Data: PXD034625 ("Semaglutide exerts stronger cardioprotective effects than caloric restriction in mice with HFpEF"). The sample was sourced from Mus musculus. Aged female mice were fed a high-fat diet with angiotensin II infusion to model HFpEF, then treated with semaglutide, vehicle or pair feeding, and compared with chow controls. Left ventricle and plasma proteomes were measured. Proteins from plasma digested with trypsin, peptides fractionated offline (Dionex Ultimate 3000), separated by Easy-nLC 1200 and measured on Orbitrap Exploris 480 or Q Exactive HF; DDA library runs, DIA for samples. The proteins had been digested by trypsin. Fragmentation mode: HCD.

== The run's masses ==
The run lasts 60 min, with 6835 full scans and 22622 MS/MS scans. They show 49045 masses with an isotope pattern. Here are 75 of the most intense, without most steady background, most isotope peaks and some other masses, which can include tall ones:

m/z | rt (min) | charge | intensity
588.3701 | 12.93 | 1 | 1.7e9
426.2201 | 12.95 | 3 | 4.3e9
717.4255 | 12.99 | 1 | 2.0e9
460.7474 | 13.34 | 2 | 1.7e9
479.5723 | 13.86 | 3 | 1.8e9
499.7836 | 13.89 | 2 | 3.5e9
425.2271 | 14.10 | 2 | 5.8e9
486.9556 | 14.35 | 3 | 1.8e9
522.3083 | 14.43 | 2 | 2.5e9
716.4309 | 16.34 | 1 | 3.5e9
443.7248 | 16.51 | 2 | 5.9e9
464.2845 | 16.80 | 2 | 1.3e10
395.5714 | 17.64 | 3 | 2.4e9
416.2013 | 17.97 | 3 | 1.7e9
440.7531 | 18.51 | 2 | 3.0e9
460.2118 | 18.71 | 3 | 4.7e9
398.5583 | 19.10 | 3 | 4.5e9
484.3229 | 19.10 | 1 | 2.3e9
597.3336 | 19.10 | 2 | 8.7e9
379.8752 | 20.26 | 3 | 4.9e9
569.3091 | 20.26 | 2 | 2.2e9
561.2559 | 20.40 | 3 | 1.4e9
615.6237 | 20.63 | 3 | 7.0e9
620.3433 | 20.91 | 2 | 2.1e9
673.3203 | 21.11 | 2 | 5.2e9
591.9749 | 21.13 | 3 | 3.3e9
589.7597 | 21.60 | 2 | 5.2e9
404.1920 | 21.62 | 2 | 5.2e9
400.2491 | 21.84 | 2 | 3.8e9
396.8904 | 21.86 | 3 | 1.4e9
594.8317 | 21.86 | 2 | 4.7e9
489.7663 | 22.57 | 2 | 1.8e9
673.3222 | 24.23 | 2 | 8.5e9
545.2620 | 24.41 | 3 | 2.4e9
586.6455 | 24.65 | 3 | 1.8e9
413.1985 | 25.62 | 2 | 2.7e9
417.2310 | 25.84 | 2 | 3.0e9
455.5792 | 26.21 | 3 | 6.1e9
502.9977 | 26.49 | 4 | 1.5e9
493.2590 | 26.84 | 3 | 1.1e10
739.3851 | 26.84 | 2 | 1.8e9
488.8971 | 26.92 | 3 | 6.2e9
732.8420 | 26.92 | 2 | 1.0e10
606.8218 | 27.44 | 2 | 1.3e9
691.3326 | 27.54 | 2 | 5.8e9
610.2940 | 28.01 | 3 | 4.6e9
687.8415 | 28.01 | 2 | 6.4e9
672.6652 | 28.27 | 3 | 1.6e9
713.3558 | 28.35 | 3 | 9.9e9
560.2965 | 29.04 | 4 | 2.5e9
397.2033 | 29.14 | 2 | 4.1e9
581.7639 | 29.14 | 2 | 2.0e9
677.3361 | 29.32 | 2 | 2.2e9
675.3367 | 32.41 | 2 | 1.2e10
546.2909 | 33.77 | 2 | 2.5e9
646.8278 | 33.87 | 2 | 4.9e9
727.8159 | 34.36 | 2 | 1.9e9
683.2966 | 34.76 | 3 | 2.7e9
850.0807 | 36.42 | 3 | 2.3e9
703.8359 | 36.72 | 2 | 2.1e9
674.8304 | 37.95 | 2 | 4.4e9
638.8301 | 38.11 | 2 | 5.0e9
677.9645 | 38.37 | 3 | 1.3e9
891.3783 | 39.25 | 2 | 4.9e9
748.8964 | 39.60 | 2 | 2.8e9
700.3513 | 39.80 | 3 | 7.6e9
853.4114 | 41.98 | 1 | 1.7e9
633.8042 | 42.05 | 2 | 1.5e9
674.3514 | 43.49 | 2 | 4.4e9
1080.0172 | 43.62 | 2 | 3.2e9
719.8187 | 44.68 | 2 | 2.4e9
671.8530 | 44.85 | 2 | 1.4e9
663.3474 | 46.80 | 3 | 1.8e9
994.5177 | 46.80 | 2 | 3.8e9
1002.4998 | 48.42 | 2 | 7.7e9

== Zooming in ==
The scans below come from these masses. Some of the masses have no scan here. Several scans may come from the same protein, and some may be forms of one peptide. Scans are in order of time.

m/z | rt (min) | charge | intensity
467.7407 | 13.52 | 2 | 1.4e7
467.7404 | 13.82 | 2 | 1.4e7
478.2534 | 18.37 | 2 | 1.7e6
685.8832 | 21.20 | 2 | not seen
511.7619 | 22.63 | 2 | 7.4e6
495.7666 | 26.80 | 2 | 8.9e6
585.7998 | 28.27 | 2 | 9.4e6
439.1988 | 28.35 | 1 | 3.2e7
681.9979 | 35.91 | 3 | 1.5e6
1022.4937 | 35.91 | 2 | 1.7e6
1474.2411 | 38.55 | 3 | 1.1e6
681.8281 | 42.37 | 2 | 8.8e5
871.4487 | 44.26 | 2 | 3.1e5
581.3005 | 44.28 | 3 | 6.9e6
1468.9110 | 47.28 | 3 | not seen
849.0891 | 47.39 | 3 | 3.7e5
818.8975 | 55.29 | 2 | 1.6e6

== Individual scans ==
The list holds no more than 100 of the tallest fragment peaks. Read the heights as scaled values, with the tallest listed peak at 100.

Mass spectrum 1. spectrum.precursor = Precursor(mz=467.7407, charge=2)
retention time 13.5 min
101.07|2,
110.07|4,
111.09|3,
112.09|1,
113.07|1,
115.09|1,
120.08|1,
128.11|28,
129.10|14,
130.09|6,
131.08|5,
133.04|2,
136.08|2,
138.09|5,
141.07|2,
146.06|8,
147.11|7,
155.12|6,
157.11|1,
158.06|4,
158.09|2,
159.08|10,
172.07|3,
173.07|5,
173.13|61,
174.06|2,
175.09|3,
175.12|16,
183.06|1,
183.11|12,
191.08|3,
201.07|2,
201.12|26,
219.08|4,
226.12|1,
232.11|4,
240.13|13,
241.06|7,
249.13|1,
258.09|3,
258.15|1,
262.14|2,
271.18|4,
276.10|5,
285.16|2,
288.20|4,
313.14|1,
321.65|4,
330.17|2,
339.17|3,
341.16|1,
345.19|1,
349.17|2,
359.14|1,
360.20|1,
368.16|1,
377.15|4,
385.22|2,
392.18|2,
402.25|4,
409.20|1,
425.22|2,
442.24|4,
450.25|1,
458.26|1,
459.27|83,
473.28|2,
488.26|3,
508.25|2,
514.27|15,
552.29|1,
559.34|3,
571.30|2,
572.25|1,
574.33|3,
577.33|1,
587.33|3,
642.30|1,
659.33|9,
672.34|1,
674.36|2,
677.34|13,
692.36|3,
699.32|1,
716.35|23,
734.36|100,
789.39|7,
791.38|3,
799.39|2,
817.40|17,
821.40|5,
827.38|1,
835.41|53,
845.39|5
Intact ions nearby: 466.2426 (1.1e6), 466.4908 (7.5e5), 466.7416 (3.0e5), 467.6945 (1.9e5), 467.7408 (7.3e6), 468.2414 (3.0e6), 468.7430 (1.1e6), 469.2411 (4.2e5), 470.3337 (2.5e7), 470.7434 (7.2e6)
Match: VTGW(diox)GNLR
Certainty: probable
Lower-ranked matches: none found
Annotation:
ion	m/z
y_1	175.12
y_2	288.20
y_3	402.25
y_4	459.27
y_5	677.34
y_5 2+	339.17
y_6	734.36
y_7	835.41
b_2	201.12
b_3	258.15
y_1-H2O	157.11
y_1-NH3	158.09
y_2-NH3	271.18
y_3-NH3	385.22
y_4-NH3	442.24
y_7-H2O	817.40
y_7-H2O 2+	409.20
b_2-H2O	183.11
b_3-H2O	240.13
a_2	173.13
internal TG-CO	131.08
internal TG-H2O	141.07
internal TG	159.08
internal GN	172.07
internal GW(diox)	276.10
internal GNL	285.16
internal TGW(diox)-H2O	359.14
internal TGW(diox)	377.15
immonium R-NH3	112.09

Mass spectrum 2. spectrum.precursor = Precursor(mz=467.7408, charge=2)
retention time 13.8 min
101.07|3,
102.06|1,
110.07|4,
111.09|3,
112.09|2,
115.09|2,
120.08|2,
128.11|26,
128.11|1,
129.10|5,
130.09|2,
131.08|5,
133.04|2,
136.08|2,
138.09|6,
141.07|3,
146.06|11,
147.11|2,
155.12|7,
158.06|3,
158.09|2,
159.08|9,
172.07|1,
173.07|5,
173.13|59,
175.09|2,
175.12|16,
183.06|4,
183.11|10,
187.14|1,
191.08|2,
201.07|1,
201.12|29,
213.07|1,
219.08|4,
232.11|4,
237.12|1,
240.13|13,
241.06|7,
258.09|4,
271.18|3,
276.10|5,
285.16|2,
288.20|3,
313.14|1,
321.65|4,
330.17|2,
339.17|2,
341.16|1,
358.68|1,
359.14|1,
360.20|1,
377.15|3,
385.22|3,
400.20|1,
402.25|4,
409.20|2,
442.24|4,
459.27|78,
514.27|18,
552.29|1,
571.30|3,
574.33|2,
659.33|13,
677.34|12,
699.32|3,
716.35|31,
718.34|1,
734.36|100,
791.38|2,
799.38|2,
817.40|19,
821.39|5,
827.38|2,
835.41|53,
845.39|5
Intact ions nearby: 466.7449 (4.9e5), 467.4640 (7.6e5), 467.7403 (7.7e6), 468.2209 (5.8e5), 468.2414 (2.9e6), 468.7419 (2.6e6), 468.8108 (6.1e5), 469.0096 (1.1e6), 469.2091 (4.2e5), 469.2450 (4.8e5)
The same precursor as scan 1 and at about the same time. Recurring here: scan 1's y_1, y_2, y_3, y_4, y_5, y_5 2+, y_6 and y_7.
Match: VTGW(diox)GNLR
Certainty: probable
Lower-ranked matches: none found
Annotation:
ion	m/z
y_1	175.12
y_2	288.20
y_3	402.25
y_4	459.27
y_5	677.34
y_5 2+	339.17
y_6	734.36
y_7	835.41
b_2	201.12
y_1-NH3	158.09
y_2-NH3	271.18
y_3-NH3	385.22
y_4-NH3	442.24
y_7-H2O	817.40
y_7-H2O 2+	409.20
b_2-H2O	183.11
b_3-H2O	240.13
a_2	173.13
internal TG-CO	131.08
internal TG-H2O	141.07
internal TG	159.08
internal GN	172.07
internal GW(diox)	276.10
internal GNL	285.16
internal TGW(diox)-H2O	359.14
internal TGW(diox)	377.15
immonium R-NH3	112.09

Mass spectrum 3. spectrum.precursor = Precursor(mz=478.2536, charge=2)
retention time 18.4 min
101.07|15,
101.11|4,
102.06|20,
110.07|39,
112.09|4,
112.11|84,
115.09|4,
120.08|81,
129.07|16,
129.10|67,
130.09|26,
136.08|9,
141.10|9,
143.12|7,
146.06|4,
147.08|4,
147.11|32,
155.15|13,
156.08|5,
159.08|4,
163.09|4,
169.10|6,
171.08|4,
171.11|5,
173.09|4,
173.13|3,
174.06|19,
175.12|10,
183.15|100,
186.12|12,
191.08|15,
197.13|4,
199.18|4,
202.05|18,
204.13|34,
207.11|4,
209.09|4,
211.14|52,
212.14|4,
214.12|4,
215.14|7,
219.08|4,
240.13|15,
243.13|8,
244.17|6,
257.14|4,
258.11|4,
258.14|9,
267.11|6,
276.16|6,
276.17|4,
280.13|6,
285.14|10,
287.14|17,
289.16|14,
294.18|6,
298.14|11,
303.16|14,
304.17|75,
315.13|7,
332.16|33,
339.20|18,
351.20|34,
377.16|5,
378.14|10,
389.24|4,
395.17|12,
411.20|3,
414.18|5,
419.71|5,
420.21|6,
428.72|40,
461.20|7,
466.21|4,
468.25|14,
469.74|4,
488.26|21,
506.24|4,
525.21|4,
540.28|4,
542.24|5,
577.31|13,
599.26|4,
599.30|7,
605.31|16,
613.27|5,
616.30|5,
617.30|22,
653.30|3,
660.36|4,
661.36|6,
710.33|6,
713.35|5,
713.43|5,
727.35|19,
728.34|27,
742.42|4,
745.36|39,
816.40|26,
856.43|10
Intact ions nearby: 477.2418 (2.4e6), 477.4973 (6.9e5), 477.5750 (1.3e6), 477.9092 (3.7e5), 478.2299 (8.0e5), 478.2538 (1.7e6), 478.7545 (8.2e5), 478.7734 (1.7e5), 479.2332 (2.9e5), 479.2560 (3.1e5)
Match: IPEGAHFGK
Certainty: probable
Lower-ranked matches: none found
Annotation:
ion	m/z
y_1	147.11
y_2	204.13
y_3	351.20
y_4	488.26
y_7	745.36
b_2	211.14
b_5	468.25
b_6	605.31
b_6 2+	303.16
y_1-H2O	129.10
y_1-NH3	130.09
y_2-H2O	186.12
y_6-NH3	599.30
y_7-H2O	727.35
y_7-NH3	728.34
a_2	183.15
prec-NH3 2+	469.74
internal EGA	258.11
internal EGAH	395.17
immonium K	101.11
immonium E	102.06
immonium H	110.07
immonium F	120.08

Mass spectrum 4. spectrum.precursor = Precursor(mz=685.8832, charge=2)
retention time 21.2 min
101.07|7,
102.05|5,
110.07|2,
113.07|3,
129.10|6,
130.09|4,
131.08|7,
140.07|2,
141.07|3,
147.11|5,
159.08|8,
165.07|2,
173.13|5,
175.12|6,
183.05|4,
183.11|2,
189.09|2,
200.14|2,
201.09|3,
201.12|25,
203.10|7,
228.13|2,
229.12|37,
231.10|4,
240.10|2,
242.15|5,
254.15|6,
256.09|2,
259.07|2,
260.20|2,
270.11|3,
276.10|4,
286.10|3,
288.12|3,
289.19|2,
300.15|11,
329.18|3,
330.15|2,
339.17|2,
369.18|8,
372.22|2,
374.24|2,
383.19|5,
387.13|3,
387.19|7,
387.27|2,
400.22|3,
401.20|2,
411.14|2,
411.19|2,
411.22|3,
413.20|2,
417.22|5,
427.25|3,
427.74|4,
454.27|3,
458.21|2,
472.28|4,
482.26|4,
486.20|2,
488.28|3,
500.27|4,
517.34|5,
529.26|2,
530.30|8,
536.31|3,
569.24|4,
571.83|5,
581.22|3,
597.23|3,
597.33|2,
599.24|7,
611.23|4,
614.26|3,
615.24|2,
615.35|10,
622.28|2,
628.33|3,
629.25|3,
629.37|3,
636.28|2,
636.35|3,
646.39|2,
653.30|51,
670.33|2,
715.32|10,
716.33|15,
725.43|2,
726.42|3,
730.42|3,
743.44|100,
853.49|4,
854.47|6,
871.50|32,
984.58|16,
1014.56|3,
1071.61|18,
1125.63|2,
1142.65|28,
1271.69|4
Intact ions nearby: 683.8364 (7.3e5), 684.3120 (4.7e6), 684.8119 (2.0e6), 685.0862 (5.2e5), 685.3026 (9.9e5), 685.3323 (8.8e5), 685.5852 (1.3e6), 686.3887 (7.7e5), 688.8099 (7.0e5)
Match: not identified

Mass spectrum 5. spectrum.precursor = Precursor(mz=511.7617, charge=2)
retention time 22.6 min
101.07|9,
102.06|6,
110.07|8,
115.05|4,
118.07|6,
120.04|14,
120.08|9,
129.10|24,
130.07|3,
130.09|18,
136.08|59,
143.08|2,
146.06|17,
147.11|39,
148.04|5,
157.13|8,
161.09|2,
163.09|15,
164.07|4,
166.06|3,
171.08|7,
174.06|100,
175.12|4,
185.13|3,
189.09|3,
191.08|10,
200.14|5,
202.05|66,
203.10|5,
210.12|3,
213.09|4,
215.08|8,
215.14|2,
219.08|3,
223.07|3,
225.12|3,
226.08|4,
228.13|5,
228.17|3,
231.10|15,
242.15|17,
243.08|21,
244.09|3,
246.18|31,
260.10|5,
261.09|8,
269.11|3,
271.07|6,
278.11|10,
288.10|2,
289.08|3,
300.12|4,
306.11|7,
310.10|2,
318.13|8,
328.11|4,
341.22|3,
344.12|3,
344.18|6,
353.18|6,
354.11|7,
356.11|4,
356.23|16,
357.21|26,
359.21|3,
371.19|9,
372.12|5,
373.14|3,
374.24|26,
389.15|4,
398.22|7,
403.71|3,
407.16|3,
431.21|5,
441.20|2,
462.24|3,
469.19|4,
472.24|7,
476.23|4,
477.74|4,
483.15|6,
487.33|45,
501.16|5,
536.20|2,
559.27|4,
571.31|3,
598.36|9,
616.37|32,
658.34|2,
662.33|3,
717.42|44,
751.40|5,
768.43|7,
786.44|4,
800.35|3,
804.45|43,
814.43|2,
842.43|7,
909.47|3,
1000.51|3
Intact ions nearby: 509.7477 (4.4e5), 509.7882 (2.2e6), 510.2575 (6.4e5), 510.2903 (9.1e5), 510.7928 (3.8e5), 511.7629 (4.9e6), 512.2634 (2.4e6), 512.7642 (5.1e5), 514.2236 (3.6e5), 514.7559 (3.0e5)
Match: W(diox)STEIQVK
Certainty: probable
Lower-ranked matches: none found
Annotation:
ion	m/z
y_1	147.11
y_2	246.18
y_3	374.24
y_4	487.33
y_5	616.37
y_6	717.42
y_6 2+	359.21
y_7	804.45
b_2	306.11
b_3	407.16
b_4	536.20
y_1-H2O	129.10
y_1-NH3	130.09
y_2-H2O	228.17
y_3-H2O	356.23
y_3-NH3	357.21
y_5-H2O	598.36
y_7-H2O	786.44
b_2-H2O	288.10
b_3-H2O	389.15
a_1	191.08
a_2	278.11
internal STE-H2O	300.12
internal STE	318.13
internal IQV	341.22
internal TEI	344.18
internal EIQ-H2O	353.18
internal EIQ	371.19
internal STEI	431.21
internal TEIQ	472.24
immonium Q	101.07
immonium E	102.06

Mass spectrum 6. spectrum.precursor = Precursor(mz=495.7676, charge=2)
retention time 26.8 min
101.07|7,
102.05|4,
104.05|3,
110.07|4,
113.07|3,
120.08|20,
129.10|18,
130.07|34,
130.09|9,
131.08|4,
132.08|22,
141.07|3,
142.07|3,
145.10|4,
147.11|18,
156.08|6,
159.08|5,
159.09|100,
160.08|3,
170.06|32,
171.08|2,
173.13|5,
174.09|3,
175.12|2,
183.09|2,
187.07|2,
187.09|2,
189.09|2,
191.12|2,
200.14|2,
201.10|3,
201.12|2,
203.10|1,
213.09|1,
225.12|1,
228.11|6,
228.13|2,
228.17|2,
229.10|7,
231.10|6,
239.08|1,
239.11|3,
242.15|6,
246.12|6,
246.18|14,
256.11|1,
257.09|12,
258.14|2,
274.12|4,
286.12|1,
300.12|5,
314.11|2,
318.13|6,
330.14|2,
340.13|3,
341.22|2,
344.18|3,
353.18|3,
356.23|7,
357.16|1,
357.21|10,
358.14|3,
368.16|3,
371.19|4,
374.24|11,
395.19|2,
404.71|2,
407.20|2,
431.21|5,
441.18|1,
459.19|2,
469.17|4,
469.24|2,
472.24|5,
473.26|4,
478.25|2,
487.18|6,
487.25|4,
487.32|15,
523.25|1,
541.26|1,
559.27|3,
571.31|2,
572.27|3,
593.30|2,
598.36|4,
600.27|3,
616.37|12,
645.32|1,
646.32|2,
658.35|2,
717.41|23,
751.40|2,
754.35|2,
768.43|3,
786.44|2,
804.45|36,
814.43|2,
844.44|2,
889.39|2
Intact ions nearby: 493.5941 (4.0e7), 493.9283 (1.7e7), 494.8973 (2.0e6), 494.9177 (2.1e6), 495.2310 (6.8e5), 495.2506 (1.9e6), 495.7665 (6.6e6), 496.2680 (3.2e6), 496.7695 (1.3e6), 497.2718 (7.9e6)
Compared with scan 5, the neutral mass is about 31.99 Da lighter. Recurring here: that scan's y_1, y_2, y_3, y_4, y_5, y_6 and y_7. Moved by the same mass: that scan's b_2 to 274.12.
Match: WSTEIQVK
Certainty: secure
Lower-ranked matches: none found
Annotation:
ion	m/z
y_1	147.11
y_2	246.18
y_3	374.24
y_4	487.32
y_5	616.37
y_6	717.41
y_7	804.45
b_2	274.12
y_1-H2O	129.10
y_1-NH3	130.09
y_2-H2O	228.17
y_3-H2O	356.23
y_3-NH3	357.21
y_5-H2O	598.36
y_7-H2O	786.44
b_2-H2O	256.11
b_3-H2O	357.16
a_2	246.12
prec-NH3 2+	487.25
internal ST-H2O	171.08
internal ST	189.09
internal QV-CO	200.14
internal TE-CO	203.10
internal TE-H2O	213.09
internal QV	228.13
internal TE	231.10
internal IQ	242.15
internal STE-H2O	300.12
internal STE	318.13
internal IQV	341.22
internal TEI	344.18
internal EIQ-H2O	353.18
internal EIQ	371.19
internal STEI	431.21
internal TEIQ	472.24
immonium Q	101.07
immonium E	102.05
immonium W	159.09

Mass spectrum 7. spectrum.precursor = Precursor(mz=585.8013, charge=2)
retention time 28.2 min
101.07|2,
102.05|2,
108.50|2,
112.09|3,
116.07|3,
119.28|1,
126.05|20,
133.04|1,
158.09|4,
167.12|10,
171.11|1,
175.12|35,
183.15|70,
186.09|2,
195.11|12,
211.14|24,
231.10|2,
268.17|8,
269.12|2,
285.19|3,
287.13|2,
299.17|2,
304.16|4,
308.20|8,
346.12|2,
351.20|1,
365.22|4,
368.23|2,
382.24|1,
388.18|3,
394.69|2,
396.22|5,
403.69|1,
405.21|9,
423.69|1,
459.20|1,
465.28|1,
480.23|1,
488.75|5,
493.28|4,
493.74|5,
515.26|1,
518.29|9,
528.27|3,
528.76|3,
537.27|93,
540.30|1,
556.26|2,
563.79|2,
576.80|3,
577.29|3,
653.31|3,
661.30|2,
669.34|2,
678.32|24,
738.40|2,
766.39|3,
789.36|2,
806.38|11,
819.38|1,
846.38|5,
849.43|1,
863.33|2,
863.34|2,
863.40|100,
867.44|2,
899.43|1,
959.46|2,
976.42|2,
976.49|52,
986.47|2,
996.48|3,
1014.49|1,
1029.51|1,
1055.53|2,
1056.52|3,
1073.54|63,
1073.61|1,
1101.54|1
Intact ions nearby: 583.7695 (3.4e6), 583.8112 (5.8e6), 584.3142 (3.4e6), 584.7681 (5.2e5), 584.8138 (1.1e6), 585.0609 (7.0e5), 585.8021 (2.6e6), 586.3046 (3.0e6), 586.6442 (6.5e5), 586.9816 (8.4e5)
Match: PPLGQC(cam)LTER
Certainty: secure
Lower-ranked matches: none found
Annotation:
ion	m/z
y_1	175.12
y_2	304.16
y_3	405.21
y_4	518.29
y_5	678.32
y_6	806.38
y_6 2+	403.69
y_7	863.40
y_8	976.49
y_8 2+	488.75
y_9	1073.54
y_9 2+	537.27
b_2	195.11
b_3	308.20
b_4	365.22
b_5	493.28
b_6	653.31
b_7	766.39
b_8	867.44
b_9	996.48
y_1-NH3	158.09
y_2-NH3	287.13
y_3-NH3	388.18
y_5-NH3	661.30
y_6-NH3	789.36
y_6-H2O 2+	394.69
y_7-NH3	846.38
y_7-NH3 2+	423.69
y_8-NH3	959.46
y_8-NH3 2+	480.23
y_9-H2O	1055.53
y_9-NH3	1056.52
y_9-H2O 2+	528.27
y_9-NH3 2+	528.76
b_8-H2O	849.43
a_2	167.12
a_5	465.28
a_7	738.40
prec-H2O 2+	576.80
prec-NH3 2+	577.29
internal LG	171.11
internal PL-CO	183.15
internal GQ	186.09
internal PL	211.14
internal TE	231.10
internal PLG	268.17
internal LGQ	299.17
internal GQC(cam)	346.12
internal PLGQ	396.22
internal LGQC(cam)	459.20
internal PLGQC(cam)	556.26
internal PLGQC(cam)L	669.34
immonium Q	101.07
immonium E	102.05
immonium R-NH3	112.09
immonium C(cam)	133.04

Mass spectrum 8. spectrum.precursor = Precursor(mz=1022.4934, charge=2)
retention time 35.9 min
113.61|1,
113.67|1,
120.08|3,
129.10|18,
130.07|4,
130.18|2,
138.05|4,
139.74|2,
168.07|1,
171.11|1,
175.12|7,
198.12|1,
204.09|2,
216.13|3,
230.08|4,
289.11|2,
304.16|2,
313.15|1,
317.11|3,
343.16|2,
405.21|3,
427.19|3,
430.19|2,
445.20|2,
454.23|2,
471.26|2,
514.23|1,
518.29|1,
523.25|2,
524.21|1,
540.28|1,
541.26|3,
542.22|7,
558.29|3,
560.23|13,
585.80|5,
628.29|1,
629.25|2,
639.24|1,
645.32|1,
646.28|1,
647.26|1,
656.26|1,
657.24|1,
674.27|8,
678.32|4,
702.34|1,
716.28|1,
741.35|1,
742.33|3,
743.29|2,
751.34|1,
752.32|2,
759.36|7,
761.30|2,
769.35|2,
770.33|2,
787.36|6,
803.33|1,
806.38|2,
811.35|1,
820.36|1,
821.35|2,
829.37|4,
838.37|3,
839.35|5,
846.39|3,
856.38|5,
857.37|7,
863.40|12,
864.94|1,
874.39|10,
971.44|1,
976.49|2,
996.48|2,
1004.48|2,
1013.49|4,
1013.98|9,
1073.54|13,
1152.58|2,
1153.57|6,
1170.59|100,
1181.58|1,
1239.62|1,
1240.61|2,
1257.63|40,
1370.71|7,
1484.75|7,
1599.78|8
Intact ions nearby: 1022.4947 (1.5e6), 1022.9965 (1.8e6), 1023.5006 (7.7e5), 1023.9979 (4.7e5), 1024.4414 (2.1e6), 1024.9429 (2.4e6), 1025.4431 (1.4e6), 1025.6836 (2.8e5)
Relative to scan 7, this peptide measures about 873.38 Da heavier. The peaks in common include that scan's y_2, y_3, y_4, y_5, y_6, y_7, y_8 and y_9. Moved by the same mass: scan 7's b_3 to 1181.58 (b_12 here).
Match: (fo)-SGGSKDNLSPPLGQC(cam)LTER
Certainty: probable
Lower-ranked matches: none found
Annotation:
ion	m/z
y_1	175.12
y_2	304.16
y_3	405.21
y_4	518.29
y_5	678.32
y_6	806.38
y_7	863.40
y_8	976.49
y_9	1073.54
y_10	1170.59
y_10 2+	585.80
y_11	1257.63
y_12	1370.71
y_13	1484.75
y_14	1599.78
b_3	230.08
b_4	317.11
b_5	445.20
b_6	560.23
b_7	674.27
b_8	787.36
b_9	874.39
b_10	971.44
b_12	1181.58
y_10-H2O	1152.58
y_10-NH3	1153.57
y_11-H2O	1239.62
y_11-NH3	1240.61
b_5-H2O	427.19
b_6-H2O	542.22
b_7-H2O	656.26
b_7-NH3	657.24
b_8-H2O	769.35
b_8-NH3	770.33
b_9-H2O	856.38
b_9-NH3	857.37
a_4	289.11
a_7	646.28
a_8	759.36
a_9	846.39
prec-H2O 2+	1013.49
prec-NH3 2+	1013.98
internal LG	171.11
internal SK-H2O	198.12
internal SK	216.13
internal DNL	343.16
internal DNLS	430.19
internal KDNL	471.26

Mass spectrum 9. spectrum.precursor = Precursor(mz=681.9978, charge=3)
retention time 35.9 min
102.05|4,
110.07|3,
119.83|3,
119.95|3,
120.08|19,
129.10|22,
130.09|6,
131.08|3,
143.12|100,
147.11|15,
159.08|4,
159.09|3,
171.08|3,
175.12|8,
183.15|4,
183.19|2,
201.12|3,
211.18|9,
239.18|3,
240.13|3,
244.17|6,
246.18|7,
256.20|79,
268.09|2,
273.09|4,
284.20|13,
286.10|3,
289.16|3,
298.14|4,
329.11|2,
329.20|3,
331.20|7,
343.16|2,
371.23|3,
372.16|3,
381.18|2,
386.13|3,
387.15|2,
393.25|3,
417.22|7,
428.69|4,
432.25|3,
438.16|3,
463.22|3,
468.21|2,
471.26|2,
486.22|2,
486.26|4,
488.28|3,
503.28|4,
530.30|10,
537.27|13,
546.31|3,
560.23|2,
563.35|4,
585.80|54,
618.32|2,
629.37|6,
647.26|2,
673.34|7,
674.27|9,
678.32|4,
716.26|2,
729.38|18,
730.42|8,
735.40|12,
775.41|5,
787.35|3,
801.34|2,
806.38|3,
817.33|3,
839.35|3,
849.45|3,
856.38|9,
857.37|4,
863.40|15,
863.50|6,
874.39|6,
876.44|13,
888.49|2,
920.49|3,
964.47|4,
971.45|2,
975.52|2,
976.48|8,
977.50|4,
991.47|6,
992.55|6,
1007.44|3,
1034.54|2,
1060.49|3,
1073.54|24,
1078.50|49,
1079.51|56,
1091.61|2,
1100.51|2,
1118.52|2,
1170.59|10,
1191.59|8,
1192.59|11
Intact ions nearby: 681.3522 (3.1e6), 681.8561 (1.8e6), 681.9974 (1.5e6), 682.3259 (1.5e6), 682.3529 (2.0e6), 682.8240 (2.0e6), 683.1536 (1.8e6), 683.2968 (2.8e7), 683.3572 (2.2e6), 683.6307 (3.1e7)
Same neutral mass as scan 8, at another charge and at about the same time. The peaks in common include scan 8's y_1, y_5, y_6, y_7, y_8, y_9, y_10 and y_10 2+.
Match: (fo)-SGGSKDNLSPPLGQC(cam)LTER
Certainty: uncertain
Lower-ranked matches: SGGS(fo)KDNLSPPLGQC(cam)LTER - outside chance; S(fo)GGSKDNLSPPLGQC(cam)LTER - outside chance
Annotation (first sequence):
ion	m/z
y_1	175.12
y_5	678.32
y_6	806.38
y_7	863.40
y_8	976.48
y_9	1073.54
y_9 2+	537.27
y_10	1170.59
y_10 2+	585.80
b_6	560.23
b_7	674.27
b_8	787.35
b_9	874.39
b_10	971.45
b_10 2+	486.22
b_9-H2O	856.38
b_9-NH3	857.37
b_9-H2O 2+	428.69
internal DNL	343.16
internal KDNL	471.26
immonium E	102.05

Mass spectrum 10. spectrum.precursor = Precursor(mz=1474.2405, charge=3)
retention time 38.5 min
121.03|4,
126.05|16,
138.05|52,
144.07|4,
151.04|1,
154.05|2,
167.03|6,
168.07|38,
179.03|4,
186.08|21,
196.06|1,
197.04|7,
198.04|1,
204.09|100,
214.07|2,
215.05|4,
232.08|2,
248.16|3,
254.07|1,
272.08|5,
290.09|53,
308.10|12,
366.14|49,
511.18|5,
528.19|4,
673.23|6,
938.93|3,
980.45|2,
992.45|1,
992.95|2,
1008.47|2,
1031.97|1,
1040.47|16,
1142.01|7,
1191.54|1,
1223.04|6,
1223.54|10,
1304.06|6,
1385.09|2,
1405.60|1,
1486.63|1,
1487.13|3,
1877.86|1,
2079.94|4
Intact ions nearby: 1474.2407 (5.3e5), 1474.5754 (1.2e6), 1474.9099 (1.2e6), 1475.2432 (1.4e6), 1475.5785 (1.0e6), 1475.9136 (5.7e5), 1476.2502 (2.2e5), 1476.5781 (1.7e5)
Match: none found

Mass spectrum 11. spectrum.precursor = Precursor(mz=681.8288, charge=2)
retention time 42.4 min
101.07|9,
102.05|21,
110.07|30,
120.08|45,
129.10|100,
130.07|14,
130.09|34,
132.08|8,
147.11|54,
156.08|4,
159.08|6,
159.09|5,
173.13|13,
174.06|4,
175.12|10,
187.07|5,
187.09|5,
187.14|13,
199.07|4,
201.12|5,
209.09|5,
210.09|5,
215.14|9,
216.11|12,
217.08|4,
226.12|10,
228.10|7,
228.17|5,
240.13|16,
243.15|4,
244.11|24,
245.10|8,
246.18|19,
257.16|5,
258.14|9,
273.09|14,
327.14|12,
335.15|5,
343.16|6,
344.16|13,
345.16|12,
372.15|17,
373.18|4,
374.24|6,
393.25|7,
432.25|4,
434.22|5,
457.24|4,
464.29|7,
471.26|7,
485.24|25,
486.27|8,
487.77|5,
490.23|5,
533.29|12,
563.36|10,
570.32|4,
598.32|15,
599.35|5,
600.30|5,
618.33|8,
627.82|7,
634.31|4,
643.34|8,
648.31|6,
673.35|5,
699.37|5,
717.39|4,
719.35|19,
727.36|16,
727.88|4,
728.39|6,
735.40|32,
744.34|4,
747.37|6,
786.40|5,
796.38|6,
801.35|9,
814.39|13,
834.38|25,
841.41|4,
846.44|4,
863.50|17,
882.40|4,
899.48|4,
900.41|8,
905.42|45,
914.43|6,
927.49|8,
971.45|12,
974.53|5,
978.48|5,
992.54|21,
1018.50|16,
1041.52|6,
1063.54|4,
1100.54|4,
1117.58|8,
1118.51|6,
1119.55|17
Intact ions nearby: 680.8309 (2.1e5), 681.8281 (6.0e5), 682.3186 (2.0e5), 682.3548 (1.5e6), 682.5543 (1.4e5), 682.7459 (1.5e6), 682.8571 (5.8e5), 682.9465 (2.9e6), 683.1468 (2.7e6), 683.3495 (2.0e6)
Match: GWTLADADVVC(cam)R
Certainty: secure
Lower-ranked matches: none found
Annotation:
ion	m/z
y_1	175.12
y_2	335.15
y_3	434.22
y_4	533.29
y_5	648.31
y_6	719.35
y_7	834.38
y_8	905.42
y_9	1018.50
y_10	1119.55
b_2	244.11
b_3	345.16
b_3-H2O	327.14
a_2	216.11
immonium W	159.09

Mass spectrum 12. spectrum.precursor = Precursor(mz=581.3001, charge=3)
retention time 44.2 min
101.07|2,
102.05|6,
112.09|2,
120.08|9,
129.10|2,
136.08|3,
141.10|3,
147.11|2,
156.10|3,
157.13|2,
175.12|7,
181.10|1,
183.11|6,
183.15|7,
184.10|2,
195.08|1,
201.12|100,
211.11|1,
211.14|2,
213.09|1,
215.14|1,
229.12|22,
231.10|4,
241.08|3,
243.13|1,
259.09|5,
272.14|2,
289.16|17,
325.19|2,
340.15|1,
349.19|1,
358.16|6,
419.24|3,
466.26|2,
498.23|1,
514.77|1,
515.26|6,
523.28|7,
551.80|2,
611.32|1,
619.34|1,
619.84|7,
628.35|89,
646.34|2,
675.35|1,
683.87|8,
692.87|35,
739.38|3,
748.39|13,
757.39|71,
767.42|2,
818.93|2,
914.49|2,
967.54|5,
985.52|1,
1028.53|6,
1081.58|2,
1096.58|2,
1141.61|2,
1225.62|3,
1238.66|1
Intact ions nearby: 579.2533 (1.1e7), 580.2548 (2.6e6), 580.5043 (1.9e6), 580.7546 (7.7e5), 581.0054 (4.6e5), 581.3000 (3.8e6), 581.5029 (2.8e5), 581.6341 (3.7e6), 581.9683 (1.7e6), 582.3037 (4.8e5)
Match: DLEEPINFRLPENR
Certainty: probable
Lower-ranked matches: DLEEPINFLRPENR - outside chance
Annotation (first sequence):
ion	m/z
y_1	175.12
y_2	289.16
y_4	515.26
y_7 2+	466.26
y_8 2+	523.28
y_11 2+	692.87
y_12 2+	757.39
b_2	229.12
b_3	358.16
y_2-NH3	272.14
y_4-NH3	498.23
y_6-NH3	767.42
y_7-NH3	914.49
y_8-NH3	1028.53
y_8-NH3 2+	514.77
y_9-NH3	1141.61
y_10-NH3	1238.66
y_10-H2O 2+	619.34
y_10-NH3 2+	619.84
y_11-H2O 2+	683.87
y_12-H2O 2+	748.39
b_2-H2O	211.11
b_3-H2O	340.15
a_2	201.12
internal PI-CO	183.15
internal PI	211.14
internal LE-CO	215.14
internal EE-CO	231.10
internal EE-H2O	241.08
internal LE	243.13
internal EE	259.09
internal PIN	325.19
immonium E	102.05
immonium R-NH3	112.09
immonium F	120.08

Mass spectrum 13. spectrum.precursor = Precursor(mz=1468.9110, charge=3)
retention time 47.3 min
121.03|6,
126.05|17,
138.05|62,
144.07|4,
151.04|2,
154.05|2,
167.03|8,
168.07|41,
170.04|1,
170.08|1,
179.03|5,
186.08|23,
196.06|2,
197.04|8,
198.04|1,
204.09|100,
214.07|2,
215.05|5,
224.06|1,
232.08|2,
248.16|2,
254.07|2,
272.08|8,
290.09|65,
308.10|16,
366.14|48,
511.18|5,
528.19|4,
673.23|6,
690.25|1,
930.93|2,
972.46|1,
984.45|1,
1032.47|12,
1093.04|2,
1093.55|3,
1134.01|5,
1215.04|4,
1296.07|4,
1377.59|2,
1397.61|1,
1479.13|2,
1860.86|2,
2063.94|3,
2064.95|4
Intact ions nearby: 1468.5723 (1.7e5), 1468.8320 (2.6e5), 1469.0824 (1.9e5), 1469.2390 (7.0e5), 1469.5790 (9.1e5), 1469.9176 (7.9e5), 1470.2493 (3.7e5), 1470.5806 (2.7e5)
Match: unassigned

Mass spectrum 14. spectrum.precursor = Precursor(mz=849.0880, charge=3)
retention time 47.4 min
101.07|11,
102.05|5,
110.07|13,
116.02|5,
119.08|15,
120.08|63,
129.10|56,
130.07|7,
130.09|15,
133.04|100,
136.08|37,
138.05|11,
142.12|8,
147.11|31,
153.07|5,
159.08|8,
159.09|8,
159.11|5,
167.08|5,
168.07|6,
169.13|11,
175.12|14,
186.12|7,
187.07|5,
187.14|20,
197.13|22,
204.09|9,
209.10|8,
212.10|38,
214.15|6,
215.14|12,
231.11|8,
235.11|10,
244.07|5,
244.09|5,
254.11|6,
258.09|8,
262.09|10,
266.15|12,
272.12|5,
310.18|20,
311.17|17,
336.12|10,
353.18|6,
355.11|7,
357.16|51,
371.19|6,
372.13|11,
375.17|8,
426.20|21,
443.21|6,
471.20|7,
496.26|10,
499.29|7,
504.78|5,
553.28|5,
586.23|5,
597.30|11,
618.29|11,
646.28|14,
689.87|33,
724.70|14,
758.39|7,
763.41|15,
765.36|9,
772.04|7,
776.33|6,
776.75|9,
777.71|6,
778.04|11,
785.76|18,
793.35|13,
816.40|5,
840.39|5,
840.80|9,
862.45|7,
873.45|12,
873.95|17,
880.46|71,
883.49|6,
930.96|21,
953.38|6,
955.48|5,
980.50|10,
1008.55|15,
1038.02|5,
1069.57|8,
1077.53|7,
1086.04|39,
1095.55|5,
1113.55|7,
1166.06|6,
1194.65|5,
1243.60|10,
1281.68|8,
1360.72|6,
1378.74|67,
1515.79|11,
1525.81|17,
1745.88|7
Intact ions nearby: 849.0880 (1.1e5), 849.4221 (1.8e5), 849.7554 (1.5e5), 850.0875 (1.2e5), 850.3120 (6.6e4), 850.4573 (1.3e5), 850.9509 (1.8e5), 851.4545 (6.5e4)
Match: ITC(cam)PNVDGYFPSSVKPSVTWYK
Certainty: secure
Lower-ranked matches: none found
Annotation:
ion	m/z
y_1	147.11
y_2	310.18
y_3	496.26
y_4	597.30
y_7	880.46
y_8	1008.55
y_8 2+	504.78
y_10	1194.65
y_11	1281.68
y_12	1378.74
y_12 2+	689.87
y_13	1525.81
y_13 2+	763.41
y_15	1745.88
y_15 2+	873.45
y_16 2+	930.96
y_17 2+	980.50
y_19 2+	1086.04
y_20 2+	1166.06
y_20 3+	777.71
b_2	215.14
b_3	375.17
y_1-H2O	129.10
y_1-NH3	130.09
y_7-H2O	862.45
y_12-H2O	1360.72
y_19-NH3 2+	1077.53
b_2-H2O	197.13
b_3-H2O	357.16
a_2	187.14
internal PN	212.10
internal TC(cam)-H2O	244.07
internal C(cam)P	258.09
internal TC(cam)	262.09
internal VDG	272.12
internal PNV	311.17
internal DGY	336.12
internal PSSV	371.19
internal C(cam)PN	372.13
internal PNVD	426.20
internal C(cam)PNV	471.20
internal PSSVK	499.29
internal PNVDGY	646.28
immonium F	120.08
immonium C(cam)	133.04
immonium Y	136.08
immonium W	159.09
y_20 3+ 13C	778.04
y_15 2+ 13C	873.95

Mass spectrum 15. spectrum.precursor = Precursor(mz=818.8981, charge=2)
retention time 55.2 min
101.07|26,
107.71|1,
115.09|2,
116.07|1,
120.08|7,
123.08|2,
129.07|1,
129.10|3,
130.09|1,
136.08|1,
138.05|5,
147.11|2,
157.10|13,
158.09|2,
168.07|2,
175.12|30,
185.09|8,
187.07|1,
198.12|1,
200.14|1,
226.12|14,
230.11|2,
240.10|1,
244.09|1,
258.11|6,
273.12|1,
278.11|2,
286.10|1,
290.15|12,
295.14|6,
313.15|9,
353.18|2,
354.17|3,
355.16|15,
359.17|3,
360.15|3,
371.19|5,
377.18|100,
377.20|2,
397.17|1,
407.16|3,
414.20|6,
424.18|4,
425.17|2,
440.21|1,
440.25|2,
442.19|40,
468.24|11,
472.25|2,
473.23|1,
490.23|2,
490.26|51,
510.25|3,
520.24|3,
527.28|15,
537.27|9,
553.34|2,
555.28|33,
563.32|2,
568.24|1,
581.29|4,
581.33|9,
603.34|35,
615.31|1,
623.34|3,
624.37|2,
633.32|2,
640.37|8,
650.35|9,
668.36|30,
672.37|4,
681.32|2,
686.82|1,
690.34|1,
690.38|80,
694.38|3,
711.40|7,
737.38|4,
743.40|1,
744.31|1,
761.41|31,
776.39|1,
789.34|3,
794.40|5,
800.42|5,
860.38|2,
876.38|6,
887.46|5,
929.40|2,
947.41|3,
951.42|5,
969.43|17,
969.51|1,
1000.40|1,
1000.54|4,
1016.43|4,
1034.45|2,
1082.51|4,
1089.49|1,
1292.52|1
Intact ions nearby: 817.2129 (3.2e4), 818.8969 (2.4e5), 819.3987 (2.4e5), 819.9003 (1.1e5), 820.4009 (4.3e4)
Match: SPQELLC(triox)GASLISDR
Certainty: probable
Lower-ranked matches: none found
Annotation:
ion	m/z
y_1	175.12
y_2	290.15
y_3	377.18
y_4	490.26
y_5	603.34
y_6	690.38
y_7	761.41
y_9	969.43
y_10	1082.51
b_2	185.09
b_3	313.15
b_4	442.19
b_5	555.28
b_6	668.36
b_8	876.38
b_9	947.41
b_10	1034.45
y_1-NH3	158.09
y_2-NH3	273.12
y_3-H2O	359.17
y_3-NH3	360.15
y_4-H2O	472.25
y_4-NH3	473.23
y_6-H2O	672.37
y_7-H2O	743.40
y_8-H2O	800.42
y_9-H2O	951.42
b_3-H2O	295.14
b_4-H2O	424.18
b_4-NH3	425.17
b_5-H2O	537.27
b_6-H2O	650.35
b_9-H2O	929.40
b_10-H2O	1016.43
a_2	157.10
a_4	414.20
a_5	527.28
a_6	640.37
internal GA	129.07
internal PQ-CO	198.12
internal PQ	226.12
internal QE-CO	230.11
internal QE-H2O	240.10
internal QE	258.11
internal QEL-H2O	353.18
internal PQE	355.16
internal QEL	371.19
internal PQEL	468.24
internal PQELL	581.33
immonium Q	101.07

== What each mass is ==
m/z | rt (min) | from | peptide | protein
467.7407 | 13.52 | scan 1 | VTGW(diox)GNLR | F2
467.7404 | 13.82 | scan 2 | VTGW(diox)GNLR | F2
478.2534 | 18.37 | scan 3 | IPEGAHFGK | Cd163
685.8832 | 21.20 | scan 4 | not assigned | -
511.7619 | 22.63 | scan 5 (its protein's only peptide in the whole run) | W(diox)STEIQVK | Umod (rests on one peptide)
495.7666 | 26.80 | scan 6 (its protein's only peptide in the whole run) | WSTEIQVK | Umod (rests on one peptide)
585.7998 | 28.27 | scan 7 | PPLGQC(cam)LTER | F2
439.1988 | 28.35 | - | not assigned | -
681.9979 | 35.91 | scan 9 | (fo)-SGGSKDNLSPPLGQC(cam)LTER (site uncertain) | F2
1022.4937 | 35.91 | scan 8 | (fo)-SGGSKDNLSPPLGQC(cam)LTER | F2
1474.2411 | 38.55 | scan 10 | not assigned | -
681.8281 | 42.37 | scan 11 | GWTLADADVVC(cam)R | Cd163
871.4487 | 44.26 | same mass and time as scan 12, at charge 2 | DLEEPINFRLPENR | Il1rap
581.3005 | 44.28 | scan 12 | DLEEPINFRLPENR | Il1rap
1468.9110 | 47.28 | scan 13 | not assigned | -
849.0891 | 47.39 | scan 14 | ITC(cam)PNVDGYFPSSVKPSVTWYK | Il1rap
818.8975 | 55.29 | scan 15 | SPQELLC(triox)GASLISDR | F2

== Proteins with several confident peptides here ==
- Scans 1, 2, 7, 8, 9 and 15: 4 peptides of Prothrombin (F2, P19221). These scans cover residues 201-219, 382-396 and 498-505 of its 618 residues.
- Scans 3 and 11: 2 peptides of Scavenger receptor cysteine-rich type 1 protein M130 (Cd163, Q2VLH6). These scans cover residues 400-411 and 631-639 of its 1121 residues.
- Scans 12 and 14: 2 peptides of Interleukin-1 receptor accessory protein (Il1rap, Q61730). These scans cover residues 78-91 and 158-179 of its 570 residues.